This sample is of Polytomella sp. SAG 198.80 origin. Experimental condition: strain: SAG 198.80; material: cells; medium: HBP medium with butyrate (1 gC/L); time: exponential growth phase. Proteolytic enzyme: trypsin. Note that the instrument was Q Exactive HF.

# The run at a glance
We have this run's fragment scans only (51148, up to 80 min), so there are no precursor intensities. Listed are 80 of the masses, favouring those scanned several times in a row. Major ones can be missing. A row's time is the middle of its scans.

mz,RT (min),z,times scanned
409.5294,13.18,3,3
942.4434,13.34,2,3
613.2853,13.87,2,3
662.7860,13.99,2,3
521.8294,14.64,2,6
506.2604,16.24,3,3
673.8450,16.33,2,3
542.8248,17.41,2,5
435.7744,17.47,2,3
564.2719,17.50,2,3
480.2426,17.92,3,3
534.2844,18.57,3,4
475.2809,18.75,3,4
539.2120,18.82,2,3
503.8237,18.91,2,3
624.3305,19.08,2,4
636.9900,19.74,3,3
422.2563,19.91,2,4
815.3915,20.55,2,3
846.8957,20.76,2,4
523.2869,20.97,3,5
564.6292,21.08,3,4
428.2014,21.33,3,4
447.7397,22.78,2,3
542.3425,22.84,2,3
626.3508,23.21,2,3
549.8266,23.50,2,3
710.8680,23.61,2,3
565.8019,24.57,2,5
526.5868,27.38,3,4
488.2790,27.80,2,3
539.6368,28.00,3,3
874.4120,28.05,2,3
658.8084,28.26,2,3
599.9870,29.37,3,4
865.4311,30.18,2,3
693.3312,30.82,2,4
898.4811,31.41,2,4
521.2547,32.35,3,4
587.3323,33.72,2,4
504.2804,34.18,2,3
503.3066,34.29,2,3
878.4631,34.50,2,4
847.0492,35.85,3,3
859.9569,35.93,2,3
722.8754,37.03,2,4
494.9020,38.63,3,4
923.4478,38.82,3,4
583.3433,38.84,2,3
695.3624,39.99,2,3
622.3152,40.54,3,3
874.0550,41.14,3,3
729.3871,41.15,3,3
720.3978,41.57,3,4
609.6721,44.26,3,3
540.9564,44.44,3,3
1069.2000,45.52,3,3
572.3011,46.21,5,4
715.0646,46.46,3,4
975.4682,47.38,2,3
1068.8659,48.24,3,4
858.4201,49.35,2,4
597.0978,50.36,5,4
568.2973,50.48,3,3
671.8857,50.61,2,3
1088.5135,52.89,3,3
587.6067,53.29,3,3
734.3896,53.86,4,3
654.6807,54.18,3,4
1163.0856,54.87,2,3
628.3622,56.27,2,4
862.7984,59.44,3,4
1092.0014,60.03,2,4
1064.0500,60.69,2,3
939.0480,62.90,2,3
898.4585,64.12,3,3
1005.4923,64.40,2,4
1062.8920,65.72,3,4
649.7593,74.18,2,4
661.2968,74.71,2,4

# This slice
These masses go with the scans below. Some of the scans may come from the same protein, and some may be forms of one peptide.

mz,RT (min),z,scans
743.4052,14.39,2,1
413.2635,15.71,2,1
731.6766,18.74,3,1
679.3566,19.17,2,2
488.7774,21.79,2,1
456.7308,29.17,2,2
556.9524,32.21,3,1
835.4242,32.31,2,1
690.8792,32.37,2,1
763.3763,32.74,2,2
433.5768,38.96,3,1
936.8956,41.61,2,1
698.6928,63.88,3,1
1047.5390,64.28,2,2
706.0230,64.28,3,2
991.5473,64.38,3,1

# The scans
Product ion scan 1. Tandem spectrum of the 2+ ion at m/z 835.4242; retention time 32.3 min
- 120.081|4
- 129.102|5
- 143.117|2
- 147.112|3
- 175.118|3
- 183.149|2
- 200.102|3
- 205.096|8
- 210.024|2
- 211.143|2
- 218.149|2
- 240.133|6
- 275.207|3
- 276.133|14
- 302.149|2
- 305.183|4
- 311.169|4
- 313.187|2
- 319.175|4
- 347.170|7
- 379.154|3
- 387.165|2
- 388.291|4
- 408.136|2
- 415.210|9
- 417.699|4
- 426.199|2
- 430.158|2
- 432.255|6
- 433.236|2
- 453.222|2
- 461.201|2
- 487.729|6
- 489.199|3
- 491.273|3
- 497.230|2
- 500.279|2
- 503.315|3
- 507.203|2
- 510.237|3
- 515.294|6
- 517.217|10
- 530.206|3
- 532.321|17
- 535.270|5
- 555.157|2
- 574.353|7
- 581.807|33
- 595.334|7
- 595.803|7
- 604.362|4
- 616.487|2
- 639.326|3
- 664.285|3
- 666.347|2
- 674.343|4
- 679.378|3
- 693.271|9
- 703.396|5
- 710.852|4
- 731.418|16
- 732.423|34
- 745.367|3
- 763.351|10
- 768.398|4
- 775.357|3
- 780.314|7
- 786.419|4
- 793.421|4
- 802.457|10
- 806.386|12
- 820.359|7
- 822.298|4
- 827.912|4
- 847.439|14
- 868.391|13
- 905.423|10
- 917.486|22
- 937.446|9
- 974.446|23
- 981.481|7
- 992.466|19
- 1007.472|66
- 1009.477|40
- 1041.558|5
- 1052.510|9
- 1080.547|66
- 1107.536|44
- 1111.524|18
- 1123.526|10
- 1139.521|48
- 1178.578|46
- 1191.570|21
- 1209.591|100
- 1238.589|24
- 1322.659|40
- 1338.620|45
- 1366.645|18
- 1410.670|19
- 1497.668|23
Peak labels: {"147.112": "y1", "275.207": "y2", "388.291": "y3", "503.315": "y4", "574.353": "y5", "703.396": "y6", "802.457": "y7", "917.486": "y8", "1080.547": "y9", "1209.591": "y10", "205.096": "b2", "276.133": "b3", "347.170": "b4", "129.102": "y1-18", "319.175": "a4", "200.102": "internal-GAA", "313.187": "internal-GAAL", "408.136": "internal-EYD", "507.203": "internal-EYDV", "120.081": "imm(F)"}
Peptide matches: {"FGAALEYDVEADIKK selected as M+1": "confident, 99%"}

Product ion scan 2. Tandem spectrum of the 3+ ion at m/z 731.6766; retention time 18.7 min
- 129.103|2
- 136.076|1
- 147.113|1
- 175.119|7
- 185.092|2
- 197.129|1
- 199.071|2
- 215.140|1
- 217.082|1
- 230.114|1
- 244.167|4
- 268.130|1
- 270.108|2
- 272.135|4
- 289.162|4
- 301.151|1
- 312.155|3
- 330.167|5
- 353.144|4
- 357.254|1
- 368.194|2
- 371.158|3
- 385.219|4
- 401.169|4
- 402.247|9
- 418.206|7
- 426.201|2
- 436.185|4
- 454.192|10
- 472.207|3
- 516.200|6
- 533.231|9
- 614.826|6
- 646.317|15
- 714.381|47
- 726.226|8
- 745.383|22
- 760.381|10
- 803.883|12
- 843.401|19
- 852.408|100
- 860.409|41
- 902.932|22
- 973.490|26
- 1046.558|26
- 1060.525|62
Peak labels: {"175.119": "y1", "289.162": "y2", "418.206": "y3", "533.231": "y4", "646.317": "y5", "745.383": "y6", "860.409": "y7", "973.490": "y8", "1060.525": "y9", "803.883": "y14(2+)", "852.408": "y15(2+)", "902.932": "y16(2+)", "217.082": "b2", "272.135": "y2-17", "516.200": "y4-17", "199.071": "b2-18", "270.108": "b3-18", "371.158": "b4-18", "472.207": "b5-18", "185.092": "internal-PS", "401.169": "internal-PSTD"}
Peptide matches: {"ESATTPSTDDKSIDVLDENR": "confident, 99%"}

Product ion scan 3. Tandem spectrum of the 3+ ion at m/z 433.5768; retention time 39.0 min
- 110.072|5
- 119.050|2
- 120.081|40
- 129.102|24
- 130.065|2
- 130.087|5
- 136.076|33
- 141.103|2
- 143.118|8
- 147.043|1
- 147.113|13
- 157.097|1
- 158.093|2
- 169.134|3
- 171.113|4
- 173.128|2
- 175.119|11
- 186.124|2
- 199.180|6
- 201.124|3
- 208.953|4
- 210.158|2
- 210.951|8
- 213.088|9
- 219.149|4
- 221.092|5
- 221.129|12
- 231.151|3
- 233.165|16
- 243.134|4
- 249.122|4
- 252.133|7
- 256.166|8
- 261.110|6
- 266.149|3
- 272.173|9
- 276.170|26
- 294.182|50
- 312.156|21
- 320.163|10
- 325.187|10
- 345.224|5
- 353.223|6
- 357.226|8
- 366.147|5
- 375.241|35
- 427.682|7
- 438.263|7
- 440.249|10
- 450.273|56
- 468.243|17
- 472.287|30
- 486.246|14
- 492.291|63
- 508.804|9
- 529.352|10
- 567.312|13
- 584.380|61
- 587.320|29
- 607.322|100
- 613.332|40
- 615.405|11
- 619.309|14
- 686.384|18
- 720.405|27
Peak labels: {"147.113": "y1", "294.182": "y2", "450.273": "y4", "613.332": "y5", "276.170": "b2", "375.241": "b3", "472.287": "b4", "587.320": "b5", "686.384": "b6", "129.102": "y1-18", "130.087": "y1-17", "567.312": "y10-18(2+)", "357.226": "b3-18", "157.097": "internal-GV", "213.088": "internal-PD", "221.092": "internal-YG", "312.156": "internal-VPD", "320.163": "internal-VYG", "440.249": "internal-KVPD", "120.081": "imm(F)", "136.076": "imm(Y)"}
Peptide matches: {"FKVPDVYGVFK": "confident, 99%"}

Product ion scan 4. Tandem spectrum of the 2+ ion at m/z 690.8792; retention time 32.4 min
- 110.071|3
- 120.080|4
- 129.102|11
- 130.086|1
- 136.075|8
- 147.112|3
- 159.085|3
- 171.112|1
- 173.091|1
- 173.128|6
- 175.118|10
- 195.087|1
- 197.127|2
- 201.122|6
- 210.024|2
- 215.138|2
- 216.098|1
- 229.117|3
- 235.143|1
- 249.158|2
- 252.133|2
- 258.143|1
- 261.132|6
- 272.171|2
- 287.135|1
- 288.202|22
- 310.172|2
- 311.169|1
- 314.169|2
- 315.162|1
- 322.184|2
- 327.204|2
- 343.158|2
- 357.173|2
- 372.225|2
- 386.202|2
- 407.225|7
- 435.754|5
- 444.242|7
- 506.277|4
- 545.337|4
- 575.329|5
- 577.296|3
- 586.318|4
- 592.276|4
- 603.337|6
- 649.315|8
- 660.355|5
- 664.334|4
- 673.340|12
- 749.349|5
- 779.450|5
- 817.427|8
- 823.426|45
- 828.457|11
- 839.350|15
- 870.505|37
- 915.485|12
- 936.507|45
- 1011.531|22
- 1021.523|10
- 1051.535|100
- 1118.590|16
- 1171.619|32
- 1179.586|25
Peak labels: {"175.118": "y1", "288.202": "y2", "603.337": "y5", "823.426": "y7", "936.507": "y8", "1051.535": "y9", "201.122": "b2", "444.242": "b4", "386.202": "y3-17", "586.318": "y5-17", "173.128": "a2", "171.112": "internal-LG", "229.117": "internal-DL", "136.075": "imm(Y)"}
Peptide matches: {"SLKDLGYSLDIR selected as M+1": "confident, 99%"}

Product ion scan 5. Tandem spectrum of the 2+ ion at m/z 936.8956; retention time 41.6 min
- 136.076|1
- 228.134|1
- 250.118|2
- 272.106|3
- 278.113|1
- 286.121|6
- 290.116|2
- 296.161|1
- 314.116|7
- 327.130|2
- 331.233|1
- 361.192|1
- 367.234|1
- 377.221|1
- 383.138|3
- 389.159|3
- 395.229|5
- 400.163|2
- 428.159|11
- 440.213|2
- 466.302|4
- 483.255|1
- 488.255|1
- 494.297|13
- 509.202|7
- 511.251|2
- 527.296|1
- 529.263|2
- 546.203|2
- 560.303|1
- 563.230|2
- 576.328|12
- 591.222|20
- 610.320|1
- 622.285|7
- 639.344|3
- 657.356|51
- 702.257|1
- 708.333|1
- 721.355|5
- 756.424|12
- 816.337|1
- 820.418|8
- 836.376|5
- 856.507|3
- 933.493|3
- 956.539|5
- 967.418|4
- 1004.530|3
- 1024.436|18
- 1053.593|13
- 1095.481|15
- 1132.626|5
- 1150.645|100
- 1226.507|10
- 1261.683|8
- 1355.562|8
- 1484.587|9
Peak labels: {"509.202": "y4", "622.285": "y5", "721.355": "y6", "836.376": "y7", "967.418": "y8", "1024.436": "y9", "1095.481": "y10", "1226.507": "y11", "1355.562": "y12", "1484.587": "y13", "290.116": "b3", "272.106": "b3-18"}
Peptide matches: {"MSAVEEMAGMDVLC(cam)SDK": "confident, 99%"}

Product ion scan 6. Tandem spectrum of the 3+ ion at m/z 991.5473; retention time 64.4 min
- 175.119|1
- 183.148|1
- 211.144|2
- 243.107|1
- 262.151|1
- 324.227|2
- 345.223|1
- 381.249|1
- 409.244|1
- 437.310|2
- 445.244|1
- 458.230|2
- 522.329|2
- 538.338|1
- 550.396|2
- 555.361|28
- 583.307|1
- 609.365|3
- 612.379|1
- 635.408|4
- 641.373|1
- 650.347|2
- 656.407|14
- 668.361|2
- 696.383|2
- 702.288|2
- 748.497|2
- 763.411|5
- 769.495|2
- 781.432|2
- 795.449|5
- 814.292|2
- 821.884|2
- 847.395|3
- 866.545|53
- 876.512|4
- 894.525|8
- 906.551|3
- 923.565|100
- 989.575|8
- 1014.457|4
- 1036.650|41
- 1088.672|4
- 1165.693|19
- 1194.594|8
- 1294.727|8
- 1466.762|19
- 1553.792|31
Peak labels: {"175.119": "y1", "345.223": "y3", "555.361": "y5", "656.407": "y6", "769.495": "y7", "866.545": "y8", "923.565": "y9", "1036.650": "y10", "1165.693": "y11", "1294.727": "y12", "1466.762": "y14", "458.230": "b5", "668.361": "b7", "894.525": "b9", "538.338": "y5-17", "906.551": "y9-17", "696.383": "y13-18(2+)", "650.347": "b7-18", "876.512": "b9-18", "1088.672": "b11-18", "183.148": "internal-PI-28", "211.144": "internal-PI", "243.107": "internal-NQ", "324.227": "internal-PII", "381.249": "internal-LGPL", "409.244": "internal-PTPI", "437.310": "internal-PIIL", "522.329": "internal-PTPII", "550.396": "internal-PIILL", "635.408": "internal-PTPIIL"}
Peptide matches: {"ATSPTPIILLVNQASGDEELGPLTPLGLR": "confident, 99%"}

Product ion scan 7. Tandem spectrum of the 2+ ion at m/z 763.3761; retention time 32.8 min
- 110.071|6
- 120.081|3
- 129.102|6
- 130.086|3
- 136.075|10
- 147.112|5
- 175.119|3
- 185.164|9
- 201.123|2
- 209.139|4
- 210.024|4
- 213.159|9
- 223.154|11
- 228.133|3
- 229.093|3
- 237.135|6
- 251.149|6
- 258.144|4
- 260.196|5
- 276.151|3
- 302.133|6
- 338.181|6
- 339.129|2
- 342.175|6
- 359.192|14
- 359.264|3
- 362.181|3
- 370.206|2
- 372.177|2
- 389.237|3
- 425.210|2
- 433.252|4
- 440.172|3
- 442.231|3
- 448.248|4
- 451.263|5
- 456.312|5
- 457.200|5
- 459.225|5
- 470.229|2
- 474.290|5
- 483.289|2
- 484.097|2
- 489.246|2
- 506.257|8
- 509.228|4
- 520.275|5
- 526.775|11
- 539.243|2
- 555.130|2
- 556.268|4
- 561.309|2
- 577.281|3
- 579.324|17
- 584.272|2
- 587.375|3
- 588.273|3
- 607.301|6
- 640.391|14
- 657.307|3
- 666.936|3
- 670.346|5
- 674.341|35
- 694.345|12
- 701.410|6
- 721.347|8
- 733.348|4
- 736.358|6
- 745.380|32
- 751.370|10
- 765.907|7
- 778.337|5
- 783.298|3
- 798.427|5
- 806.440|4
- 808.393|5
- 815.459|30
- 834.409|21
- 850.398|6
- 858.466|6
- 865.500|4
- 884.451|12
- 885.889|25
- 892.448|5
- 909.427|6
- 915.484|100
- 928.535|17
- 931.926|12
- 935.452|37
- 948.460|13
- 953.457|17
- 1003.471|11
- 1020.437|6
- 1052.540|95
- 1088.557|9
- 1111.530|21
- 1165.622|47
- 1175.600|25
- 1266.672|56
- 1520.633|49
Peak labels: {"147.112": "y1", "359.192": "y3", "506.257": "y4", "607.301": "y5", "721.347": "y6", "948.460": "y8", "1111.530": "y9", "556.268": "y9(2+)", "302.133": "b3", "129.102": "y1-18", "130.086": "y1-17", "1003.471": "b9-17", "120.081": "imm(F)", "136.075": "imm(Y)"}
Peptide matches: {"VSDLYNLNTFPDK": "probable, 90%"}

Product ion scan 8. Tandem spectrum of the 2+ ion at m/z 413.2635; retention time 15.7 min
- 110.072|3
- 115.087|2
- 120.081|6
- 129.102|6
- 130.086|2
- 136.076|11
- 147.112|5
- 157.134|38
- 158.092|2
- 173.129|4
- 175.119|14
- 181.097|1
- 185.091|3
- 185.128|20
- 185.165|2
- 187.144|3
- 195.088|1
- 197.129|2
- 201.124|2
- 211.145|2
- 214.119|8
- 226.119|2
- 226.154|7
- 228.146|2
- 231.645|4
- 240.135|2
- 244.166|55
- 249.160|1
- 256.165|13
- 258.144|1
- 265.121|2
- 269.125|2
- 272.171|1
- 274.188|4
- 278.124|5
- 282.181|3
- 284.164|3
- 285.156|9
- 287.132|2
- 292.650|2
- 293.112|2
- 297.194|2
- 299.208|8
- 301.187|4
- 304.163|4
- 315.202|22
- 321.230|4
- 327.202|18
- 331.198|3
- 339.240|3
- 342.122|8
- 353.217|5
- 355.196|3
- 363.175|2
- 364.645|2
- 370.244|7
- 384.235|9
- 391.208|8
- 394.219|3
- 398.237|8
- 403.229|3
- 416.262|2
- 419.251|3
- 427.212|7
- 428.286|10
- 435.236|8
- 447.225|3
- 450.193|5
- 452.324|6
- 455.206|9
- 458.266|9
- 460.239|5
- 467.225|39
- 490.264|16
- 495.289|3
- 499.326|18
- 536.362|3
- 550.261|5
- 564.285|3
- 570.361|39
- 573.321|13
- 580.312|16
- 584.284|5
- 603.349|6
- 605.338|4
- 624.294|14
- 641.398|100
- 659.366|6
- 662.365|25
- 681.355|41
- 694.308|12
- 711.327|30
Peak labels: {"147.112": "y1", "244.166": "y2", "315.202": "y3", "428.286": "y4", "499.326": "y5", "570.361": "y6", "641.398": "y7", "185.128": "b2", "256.165": "b3", "327.202": "b4", "398.237": "b5", "129.102": "y1-18", "130.086": "y1-17", "226.154": "y2-18", "297.194": "y3-18", "157.134": "a2", "299.208": "a4", "370.244": "a5", "214.119": "internal-AAA", "282.181": "internal-LAP", "353.217": "internal-ALAP"}
Peptide matches: {"ALAAALAPK": "confident, 99%"}

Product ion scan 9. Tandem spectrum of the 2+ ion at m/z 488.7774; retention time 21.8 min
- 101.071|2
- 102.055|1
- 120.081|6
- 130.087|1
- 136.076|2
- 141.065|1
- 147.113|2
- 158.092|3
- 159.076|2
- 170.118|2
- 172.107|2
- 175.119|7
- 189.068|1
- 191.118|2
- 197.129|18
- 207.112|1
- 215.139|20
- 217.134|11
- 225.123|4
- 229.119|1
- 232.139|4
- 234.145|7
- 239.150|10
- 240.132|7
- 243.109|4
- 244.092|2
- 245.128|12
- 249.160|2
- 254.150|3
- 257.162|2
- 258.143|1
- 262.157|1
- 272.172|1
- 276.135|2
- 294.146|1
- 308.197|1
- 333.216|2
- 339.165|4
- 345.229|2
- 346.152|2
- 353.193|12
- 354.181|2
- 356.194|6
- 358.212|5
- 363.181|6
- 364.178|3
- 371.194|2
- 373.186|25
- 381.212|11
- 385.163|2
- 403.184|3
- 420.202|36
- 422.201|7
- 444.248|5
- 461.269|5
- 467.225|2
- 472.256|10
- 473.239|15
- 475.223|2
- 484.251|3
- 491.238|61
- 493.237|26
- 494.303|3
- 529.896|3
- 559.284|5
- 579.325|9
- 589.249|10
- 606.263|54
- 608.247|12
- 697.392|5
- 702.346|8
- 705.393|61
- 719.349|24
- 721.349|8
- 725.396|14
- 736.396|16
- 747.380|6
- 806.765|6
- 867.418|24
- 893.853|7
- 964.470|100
Peak labels: {"147.113": "y1", "234.145": "y2", "333.216": "y3", "461.269": "y4", "705.393": "y6", "159.076": "b2", "130.087": "y1-17", "444.248": "y4-17", "141.065": "b2-18", "254.150": "b3-18", "725.396": "b7-18", "101.071": "imm(Q)", "120.081": "imm(F)"}
Peptide matches: {"ASIPFQVSK": "probable, 85%"}
Likely interfering peptide: EIQKPFLDAGMGR, 3+, precursor 487.92. Ions: y1 175.119, y2 232.139, y3 363.181, b3 371.194, y4 420.202, y5 491.238, y6 606.263, y7 719.349

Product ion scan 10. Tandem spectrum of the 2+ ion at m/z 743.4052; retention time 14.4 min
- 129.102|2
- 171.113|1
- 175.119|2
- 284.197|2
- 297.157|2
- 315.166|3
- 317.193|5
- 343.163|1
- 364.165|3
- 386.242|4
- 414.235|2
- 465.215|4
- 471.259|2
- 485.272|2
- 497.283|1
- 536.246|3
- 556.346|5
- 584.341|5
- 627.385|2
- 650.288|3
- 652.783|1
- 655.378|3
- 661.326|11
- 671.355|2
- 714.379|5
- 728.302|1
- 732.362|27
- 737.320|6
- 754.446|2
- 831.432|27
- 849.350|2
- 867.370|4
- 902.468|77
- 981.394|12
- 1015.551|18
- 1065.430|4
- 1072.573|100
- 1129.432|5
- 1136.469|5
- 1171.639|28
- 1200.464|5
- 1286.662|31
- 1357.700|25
Peak labels: {"175.119": "y1", "317.193": "y3", "661.326": "y7", "732.362": "y8", "831.432": "y9", "902.468": "y10", "1015.551": "y11", "1072.573": "y12", "1171.639": "y13", "1286.662": "y14", "1357.700": "y15", "315.166": "b3", "414.235": "b4", "471.259": "b5", "584.341": "b6", "655.378": "b7", "754.446": "b8", "297.157": "b3-18", "386.242": "a4", "556.346": "a6", "627.385": "a7", "171.113": "internal-GI", "284.197": "internal-IAV", "343.163": "internal-ADVG"}
Peptide matches: {"KADVGIAVAGATDAAR": "confident, 99%"}

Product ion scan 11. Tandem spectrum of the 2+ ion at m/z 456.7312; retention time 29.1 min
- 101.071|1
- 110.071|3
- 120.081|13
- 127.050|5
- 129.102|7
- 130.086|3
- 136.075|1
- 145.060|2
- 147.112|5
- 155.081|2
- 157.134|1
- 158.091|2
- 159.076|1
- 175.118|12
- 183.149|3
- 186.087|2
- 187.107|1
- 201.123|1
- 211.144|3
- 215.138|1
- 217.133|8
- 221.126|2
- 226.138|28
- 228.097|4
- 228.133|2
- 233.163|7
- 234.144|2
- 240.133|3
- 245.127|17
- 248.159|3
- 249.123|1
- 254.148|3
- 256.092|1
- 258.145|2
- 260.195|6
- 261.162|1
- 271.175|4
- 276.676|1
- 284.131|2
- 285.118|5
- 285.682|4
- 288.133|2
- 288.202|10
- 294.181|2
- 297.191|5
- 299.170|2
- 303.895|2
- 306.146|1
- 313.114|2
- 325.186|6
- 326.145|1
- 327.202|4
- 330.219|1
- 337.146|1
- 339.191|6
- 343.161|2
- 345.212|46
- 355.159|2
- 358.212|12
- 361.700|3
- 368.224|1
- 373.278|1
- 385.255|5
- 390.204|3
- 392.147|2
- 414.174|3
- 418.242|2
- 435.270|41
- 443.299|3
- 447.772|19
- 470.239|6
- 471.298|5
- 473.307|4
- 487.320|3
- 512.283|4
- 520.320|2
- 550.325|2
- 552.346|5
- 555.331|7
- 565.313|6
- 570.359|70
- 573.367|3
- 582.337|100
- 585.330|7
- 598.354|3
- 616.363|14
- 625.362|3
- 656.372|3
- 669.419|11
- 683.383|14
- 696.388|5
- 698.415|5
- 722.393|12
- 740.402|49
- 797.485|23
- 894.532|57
Peak labels: {"175.118": "y1", "288.202": "y2", "435.270": "y3", "582.337": "y4", "683.383": "y5", "740.402": "y6", "158.091": "y1-17", "271.175": "y2-17", "418.242": "y3-17", "565.313": "y4-17", "722.393": "y6-18", "361.700": "y6-18(2+)", "313.114": "b4-18", "145.060": "a2", "288.133": "internal-GTF-18", "306.146": "internal-GTF", "120.081": "imm(F)"}
Peptide matches: {"GDGTFFLR": "confident, 99%"}
Likely interfering peptide: LPFIPGAVPKPTK, 3+, precursor 455.61. Ions: y1 147.112, b2 211.144, y2 248.159, y3 345.212, b3 358.212, y4 473.307, y5 570.359, y8 797.485, y9 894.532

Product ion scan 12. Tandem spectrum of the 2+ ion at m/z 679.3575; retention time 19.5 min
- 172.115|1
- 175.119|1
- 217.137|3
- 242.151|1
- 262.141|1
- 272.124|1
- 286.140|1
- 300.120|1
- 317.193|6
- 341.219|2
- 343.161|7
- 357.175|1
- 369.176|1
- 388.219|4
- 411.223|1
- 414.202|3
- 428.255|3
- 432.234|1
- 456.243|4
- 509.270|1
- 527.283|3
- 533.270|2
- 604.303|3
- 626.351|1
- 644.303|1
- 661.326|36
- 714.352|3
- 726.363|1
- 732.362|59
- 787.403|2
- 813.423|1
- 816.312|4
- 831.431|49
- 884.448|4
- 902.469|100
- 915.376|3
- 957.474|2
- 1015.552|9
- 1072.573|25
Against scan 10, this peptide measures about 128.10 Da lighter. Recurring here: scan 10's y1, y3, y7, y8, y9, y10, y11 and y12. Moved by the same mass: that scan's b4 to 286.140 (b3 here), b5 to 343.161 (b4 here), b6 to 456.243 (b5 here), b7 to 527.283 (b6 here), b8 to 626.351 (b7 here).
Peak labels: {"175.119": "y1", "317.193": "y3", "533.270": "y5", "604.303": "y6", "661.326": "y7", "732.362": "y8", "831.431": "y9", "902.469": "y10", "1015.552": "y11", "1072.573": "y12", "286.140": "b3", "343.161": "b4", "456.243": "b5", "527.283": "b6", "626.351": "b7", "644.303": "y7-17", "714.352": "y8-18", "813.423": "y9-18", "509.270": "b6-18", "242.151": "internal-GIA", "272.124": "internal-DVG", "341.219": "internal-VGIA"}
Peptide matches: {"ADVGIAVAGATDAAR": "confident, 99%"}

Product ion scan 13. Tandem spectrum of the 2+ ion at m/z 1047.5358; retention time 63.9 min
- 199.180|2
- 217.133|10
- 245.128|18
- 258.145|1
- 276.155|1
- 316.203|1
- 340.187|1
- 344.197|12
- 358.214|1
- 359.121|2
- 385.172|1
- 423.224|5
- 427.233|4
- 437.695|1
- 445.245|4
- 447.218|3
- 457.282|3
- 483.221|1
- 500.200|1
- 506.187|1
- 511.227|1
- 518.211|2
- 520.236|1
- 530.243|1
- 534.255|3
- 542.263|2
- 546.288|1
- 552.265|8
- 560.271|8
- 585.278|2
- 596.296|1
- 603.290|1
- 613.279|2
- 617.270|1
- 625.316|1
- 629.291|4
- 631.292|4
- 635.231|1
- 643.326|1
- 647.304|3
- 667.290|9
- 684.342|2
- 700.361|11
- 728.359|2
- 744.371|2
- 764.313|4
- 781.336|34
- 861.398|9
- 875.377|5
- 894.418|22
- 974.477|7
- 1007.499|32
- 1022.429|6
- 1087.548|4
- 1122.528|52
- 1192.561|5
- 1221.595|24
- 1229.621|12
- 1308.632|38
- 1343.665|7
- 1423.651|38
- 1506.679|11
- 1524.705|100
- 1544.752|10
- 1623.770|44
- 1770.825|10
Peak labels: {"276.155": "y2", "423.224": "y3", "552.265": "y4", "667.290": "y5", "781.336": "y6", "894.418": "y7", "1007.499": "y8", "1122.528": "y9", "1221.595": "y10", "1308.632": "y11", "1423.651": "y12", "1524.705": "y13", "1623.770": "y14", "1770.825": "y15", "1087.548": "b10", "258.145": "y2-18", "534.255": "y4-18", "764.313": "y6-17", "1506.679": "y13-18", "199.180": "a2", "217.133": "internal-PF-28", "245.128": "internal-PF", "344.197": "internal-PFV", "358.214": "internal-LPF", "359.121": "internal-NDE", "445.245": "internal-PFVT", "457.282": "internal-LPFV", "506.187": "internal-NDEF", "560.271": "internal-PFVTD", "647.304": "internal-PFVTDS"}
Peptide matches: {"LLPFVTDSVDLINDEFEK": "confident, 99%"}

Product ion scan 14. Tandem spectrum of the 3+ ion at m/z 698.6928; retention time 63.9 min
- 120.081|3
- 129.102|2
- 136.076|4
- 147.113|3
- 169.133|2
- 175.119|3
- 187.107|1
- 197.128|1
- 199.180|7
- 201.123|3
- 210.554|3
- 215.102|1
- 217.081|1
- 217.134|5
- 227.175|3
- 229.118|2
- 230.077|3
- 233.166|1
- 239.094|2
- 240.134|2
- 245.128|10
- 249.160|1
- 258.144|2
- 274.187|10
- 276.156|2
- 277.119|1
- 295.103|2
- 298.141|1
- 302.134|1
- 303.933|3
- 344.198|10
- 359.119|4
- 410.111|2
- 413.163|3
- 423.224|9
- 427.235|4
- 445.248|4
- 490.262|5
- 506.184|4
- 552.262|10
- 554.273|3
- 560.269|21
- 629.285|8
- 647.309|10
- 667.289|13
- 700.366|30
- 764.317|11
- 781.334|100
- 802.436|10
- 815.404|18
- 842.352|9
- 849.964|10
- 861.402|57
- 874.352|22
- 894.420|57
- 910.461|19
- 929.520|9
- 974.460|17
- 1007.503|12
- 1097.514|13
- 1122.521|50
The same neutral mass as scan 13, at another charge and at about the same time. The peaks in common include scan 13's y2, y3, y4, y5, y6, y7, y8 and y9.
Peak labels: {"147.113": "y1", "276.156": "y2", "423.224": "y3", "552.262": "y4", "667.289": "y5", "781.334": "y6", "894.420": "y7", "1007.503": "y8", "1122.521": "y9", "227.175": "b2", "129.102": "y1-18", "258.144": "y2-18", "199.180": "a2", "187.107": "internal-SV", "201.123": "internal-VT", "215.102": "internal-VD", "217.081": "internal-TD", "217.134": "internal-PF-28", "229.118": "internal-DL", "230.077": "internal-ND", "245.128": "internal-PF", "277.119": "internal-EF", "302.134": "internal-DSV", "344.198": "internal-PFV", "359.119": "internal-NDE", "506.184": "internal-NDEF", "560.269": "internal-PFVTD", "120.081": "imm(F)"}
Peptide matches: {"LLPFVTDSVDLINDEFEK": "confident, 99%"}

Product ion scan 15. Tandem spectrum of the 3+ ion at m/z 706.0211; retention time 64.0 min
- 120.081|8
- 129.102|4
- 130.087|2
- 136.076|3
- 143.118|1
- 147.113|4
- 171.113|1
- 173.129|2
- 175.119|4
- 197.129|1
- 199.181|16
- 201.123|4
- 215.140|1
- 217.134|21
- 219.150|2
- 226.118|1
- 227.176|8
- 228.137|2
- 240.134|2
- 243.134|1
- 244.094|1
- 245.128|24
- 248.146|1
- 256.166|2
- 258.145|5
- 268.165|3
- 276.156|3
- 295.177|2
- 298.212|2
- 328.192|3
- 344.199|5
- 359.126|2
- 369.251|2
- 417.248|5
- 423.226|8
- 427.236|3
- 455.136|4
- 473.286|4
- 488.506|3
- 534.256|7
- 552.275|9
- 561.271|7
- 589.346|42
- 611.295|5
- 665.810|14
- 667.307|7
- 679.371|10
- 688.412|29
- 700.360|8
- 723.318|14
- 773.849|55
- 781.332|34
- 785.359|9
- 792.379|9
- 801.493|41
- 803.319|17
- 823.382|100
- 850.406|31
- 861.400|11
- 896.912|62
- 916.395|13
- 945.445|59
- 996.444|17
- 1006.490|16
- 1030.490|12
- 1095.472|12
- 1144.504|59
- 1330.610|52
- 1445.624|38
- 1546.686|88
Compared with scan 13, this peptide measures about 21.98 Da heavier. Shared peaks include scan 13's y2, y3 and y4. Moved by the same mass: that scan's y6 to 803.319, y7 to 916.395, y9 to 1144.504, y11 to 1330.610, y12 to 1445.624.
Peak labels: {"147.113": "y1", "276.156": "y2", "423.226": "y3", "552.275": "y4", "803.319": "y6", "916.395": "y7", "1144.504": "y9", "1330.610": "y11", "665.810": "y11(2+)", "1445.624": "y12", "723.318": "y12(2+)", "1546.686": "y13", "773.849": "y13(2+)", "823.382": "y14(2+)", "896.912": "y15(2+)", "945.445": "y16(2+)", "227.176": "b2", "129.102": "y1-18", "130.087": "y1-17", "258.145": "y2-18", "534.256": "y4-18", "199.181": "a2", "173.129": "internal-VT-28", "201.123": "internal-VT", "217.134": "internal-PF-28", "245.128": "internal-PF", "344.199": "internal-PFV", "120.081": "imm(F)"}
Peptide matches: {"LLPFVTDSVDLINDEFEK and a sodium ion in place of a proton (+21.982 Da), position not fixed by the fragments": "probable, 90%"}

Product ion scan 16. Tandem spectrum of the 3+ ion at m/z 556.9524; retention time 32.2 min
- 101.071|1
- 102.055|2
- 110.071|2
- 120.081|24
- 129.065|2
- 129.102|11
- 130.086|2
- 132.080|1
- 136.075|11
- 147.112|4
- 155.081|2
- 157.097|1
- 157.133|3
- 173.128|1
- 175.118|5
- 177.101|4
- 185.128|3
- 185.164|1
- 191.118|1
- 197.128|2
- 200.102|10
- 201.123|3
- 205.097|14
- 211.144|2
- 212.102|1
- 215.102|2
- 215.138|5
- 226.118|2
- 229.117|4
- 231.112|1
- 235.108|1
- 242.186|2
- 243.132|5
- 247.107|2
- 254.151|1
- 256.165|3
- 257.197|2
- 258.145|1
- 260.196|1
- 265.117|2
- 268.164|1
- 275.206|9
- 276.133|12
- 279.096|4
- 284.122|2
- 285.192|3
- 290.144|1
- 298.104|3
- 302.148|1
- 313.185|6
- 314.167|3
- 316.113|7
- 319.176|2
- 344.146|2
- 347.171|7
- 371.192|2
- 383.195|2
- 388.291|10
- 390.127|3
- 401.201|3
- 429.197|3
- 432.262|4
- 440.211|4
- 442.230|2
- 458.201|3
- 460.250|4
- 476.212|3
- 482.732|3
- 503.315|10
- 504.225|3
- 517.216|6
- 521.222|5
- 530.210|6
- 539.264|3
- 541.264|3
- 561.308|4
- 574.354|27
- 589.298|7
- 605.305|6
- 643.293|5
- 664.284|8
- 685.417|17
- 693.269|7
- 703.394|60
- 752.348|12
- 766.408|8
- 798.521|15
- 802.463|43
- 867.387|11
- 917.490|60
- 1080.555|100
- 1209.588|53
Peak labels: {"147.112": "y1", "275.206": "y2", "388.291": "y3", "503.315": "y4", "574.354": "y5", "703.394": "y6", "802.463": "y7", "917.490": "y8", "1080.555": "y9", "1209.588": "y10", "605.305": "y10(2+)", "205.097": "b2", "276.133": "b3", "347.171": "b4", "460.250": "b5", "589.298": "b6", "867.387": "b8", "129.102": "y1-18", "130.086": "y1-17", "257.197": "y2-18", "177.101": "a2", "319.176": "a4", "432.262": "a5", "101.071": "internal-GA-28", "129.065": "internal-GA", "157.133": "internal-AL-28", "185.128": "internal-AL", "200.102": "internal-GAA", "201.123": "internal-VE-28", "215.102": "internal-DV", "215.138": "internal-LE-28", "229.117": "internal-VE", "242.186": "internal-IK", "243.132": "internal-LE", "256.165": "internal-AAL", "279.096": "internal-YD", "298.104": "internal-EAD-18", "313.185": "internal-GAAL", "316.113": "internal-EAD", "344.146": "internal-DVE", "429.197": "internal-EADI", "521.222": "internal-LEYD", "102.055": "imm(E)", "120.081": "imm(F)", "136.075": "imm(Y)"}
Peptide matches: {"FGAALEYDVEADIKK": "confident, 99%"}

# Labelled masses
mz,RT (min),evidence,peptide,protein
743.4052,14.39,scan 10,KADVGIAVAGATDAAR,Plasma membrane ATPase (A0A7S0V2Q9)
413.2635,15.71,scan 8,ALAAALAPK,Plasma membrane ATPase (A0A7S0V2Q9)
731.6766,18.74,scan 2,ESATTPSTDDKSIDVLDENR,Dolichyl-diphosphooligosaccharide--protein glycosyltransferase 48 kDa subunit (A0A7S0YD16)
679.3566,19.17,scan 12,ADVGIAVAGATDAAR,Plasma membrane ATPase (A0A7S0V2Q9)
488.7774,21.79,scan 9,ASIPFQVSK,Alpha-glucan water dikinase phosphohistidine-like domain-containing protein (A0A7S0VAE2)
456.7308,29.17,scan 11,GDGTFFLR,Dolichyl-diphosphooligosaccharide--protein glycosyltransferase 48 kDa subunit (A0A7S0YD16)
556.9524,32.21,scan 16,FGAALEYDVEADIKK,Adenylosuccinate synthetase (A0A7S0UPU2)
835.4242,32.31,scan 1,FGAALEYDVEADIKK selected as M+1,Adenylosuccinate synthetase (A0A7S0UPU2)
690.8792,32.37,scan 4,SLKDLGYSLDIR selected as M+1,Dolichyl-diphosphooligosaccharide--protein glycosyltransferase 48 kDa subunit (A0A7S0YD16)
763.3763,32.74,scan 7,VSDLYNLNTFPDK,Adenylosuccinate synthetase (A0A7S0UPU2)
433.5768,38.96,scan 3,FKVPDVYGVFK,Dolichyl-diphosphooligosaccharide--protein glycosyltransferase 48 kDa subunit (A0A7S0YD16)
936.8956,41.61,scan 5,MSAVEEMAGMDVLC(cam)SDK,Plasma membrane ATPase (A0A7S0V2Q9)
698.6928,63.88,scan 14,LLPFVTDSVDLINDEFEK,Adenylosuccinate synthetase (A0A7S0UPU2)
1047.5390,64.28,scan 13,LLPFVTDSVDLINDEFEK,Adenylosuccinate synthetase (A0A7S0UPU2)
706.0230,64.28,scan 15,LLPFVTDSVDLINDEFEK with a sodium ion in place of a proton (+21.982 Da) (unlocalised),Adenylosuccinate synthetase (A0A7S0UPU2)
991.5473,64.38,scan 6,ATSPTPIILLVNQASGDEELGPLTPLGLR,Alpha-glucan water dikinase phosphohistidine-like domain-containing protein (A0A7S0VAE2)

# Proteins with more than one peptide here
- Scans 1, 7, 13, 14, 15 and 16: 3 peptides of Adenylosuccinate synthetase (PPAR00522_LOCUS1097, A0A7S0UPU2, Polytomella parva). These scans cover residues 199-211, 223-237 and 245-262 of its 345 residues.
- Scans 2, 3, 4 and 11: 4 peptides of Dolichyl-diphosphooligosaccharide--protein glycosyltransferase 48 kDa subunit (PPAR00522_LOCUS204, A0A7S0YD16, Polytomella parva). These scans cover residues 44-55, 331-350 and 380-398 of its 459 residues.
- Scans 5, 8, 10 and 12: 4 peptides of Plasma membrane ATPase (PPAR00522_LOCUS13731, A0A7S0V2Q9, Polytomella parva). These scans cover residues 122-130, 326-342 and 609-624 of its 1122 residues.
- Scans 6 and 9: 2 peptides of Alpha-glucan water dikinase phosphohistidine-like domain-containing protein (PPAR00522_LOCUS15302, A0A7S0VAE2, Polytomella parva). These scans cover residues 85-93 and 159-187 of its 231 residues.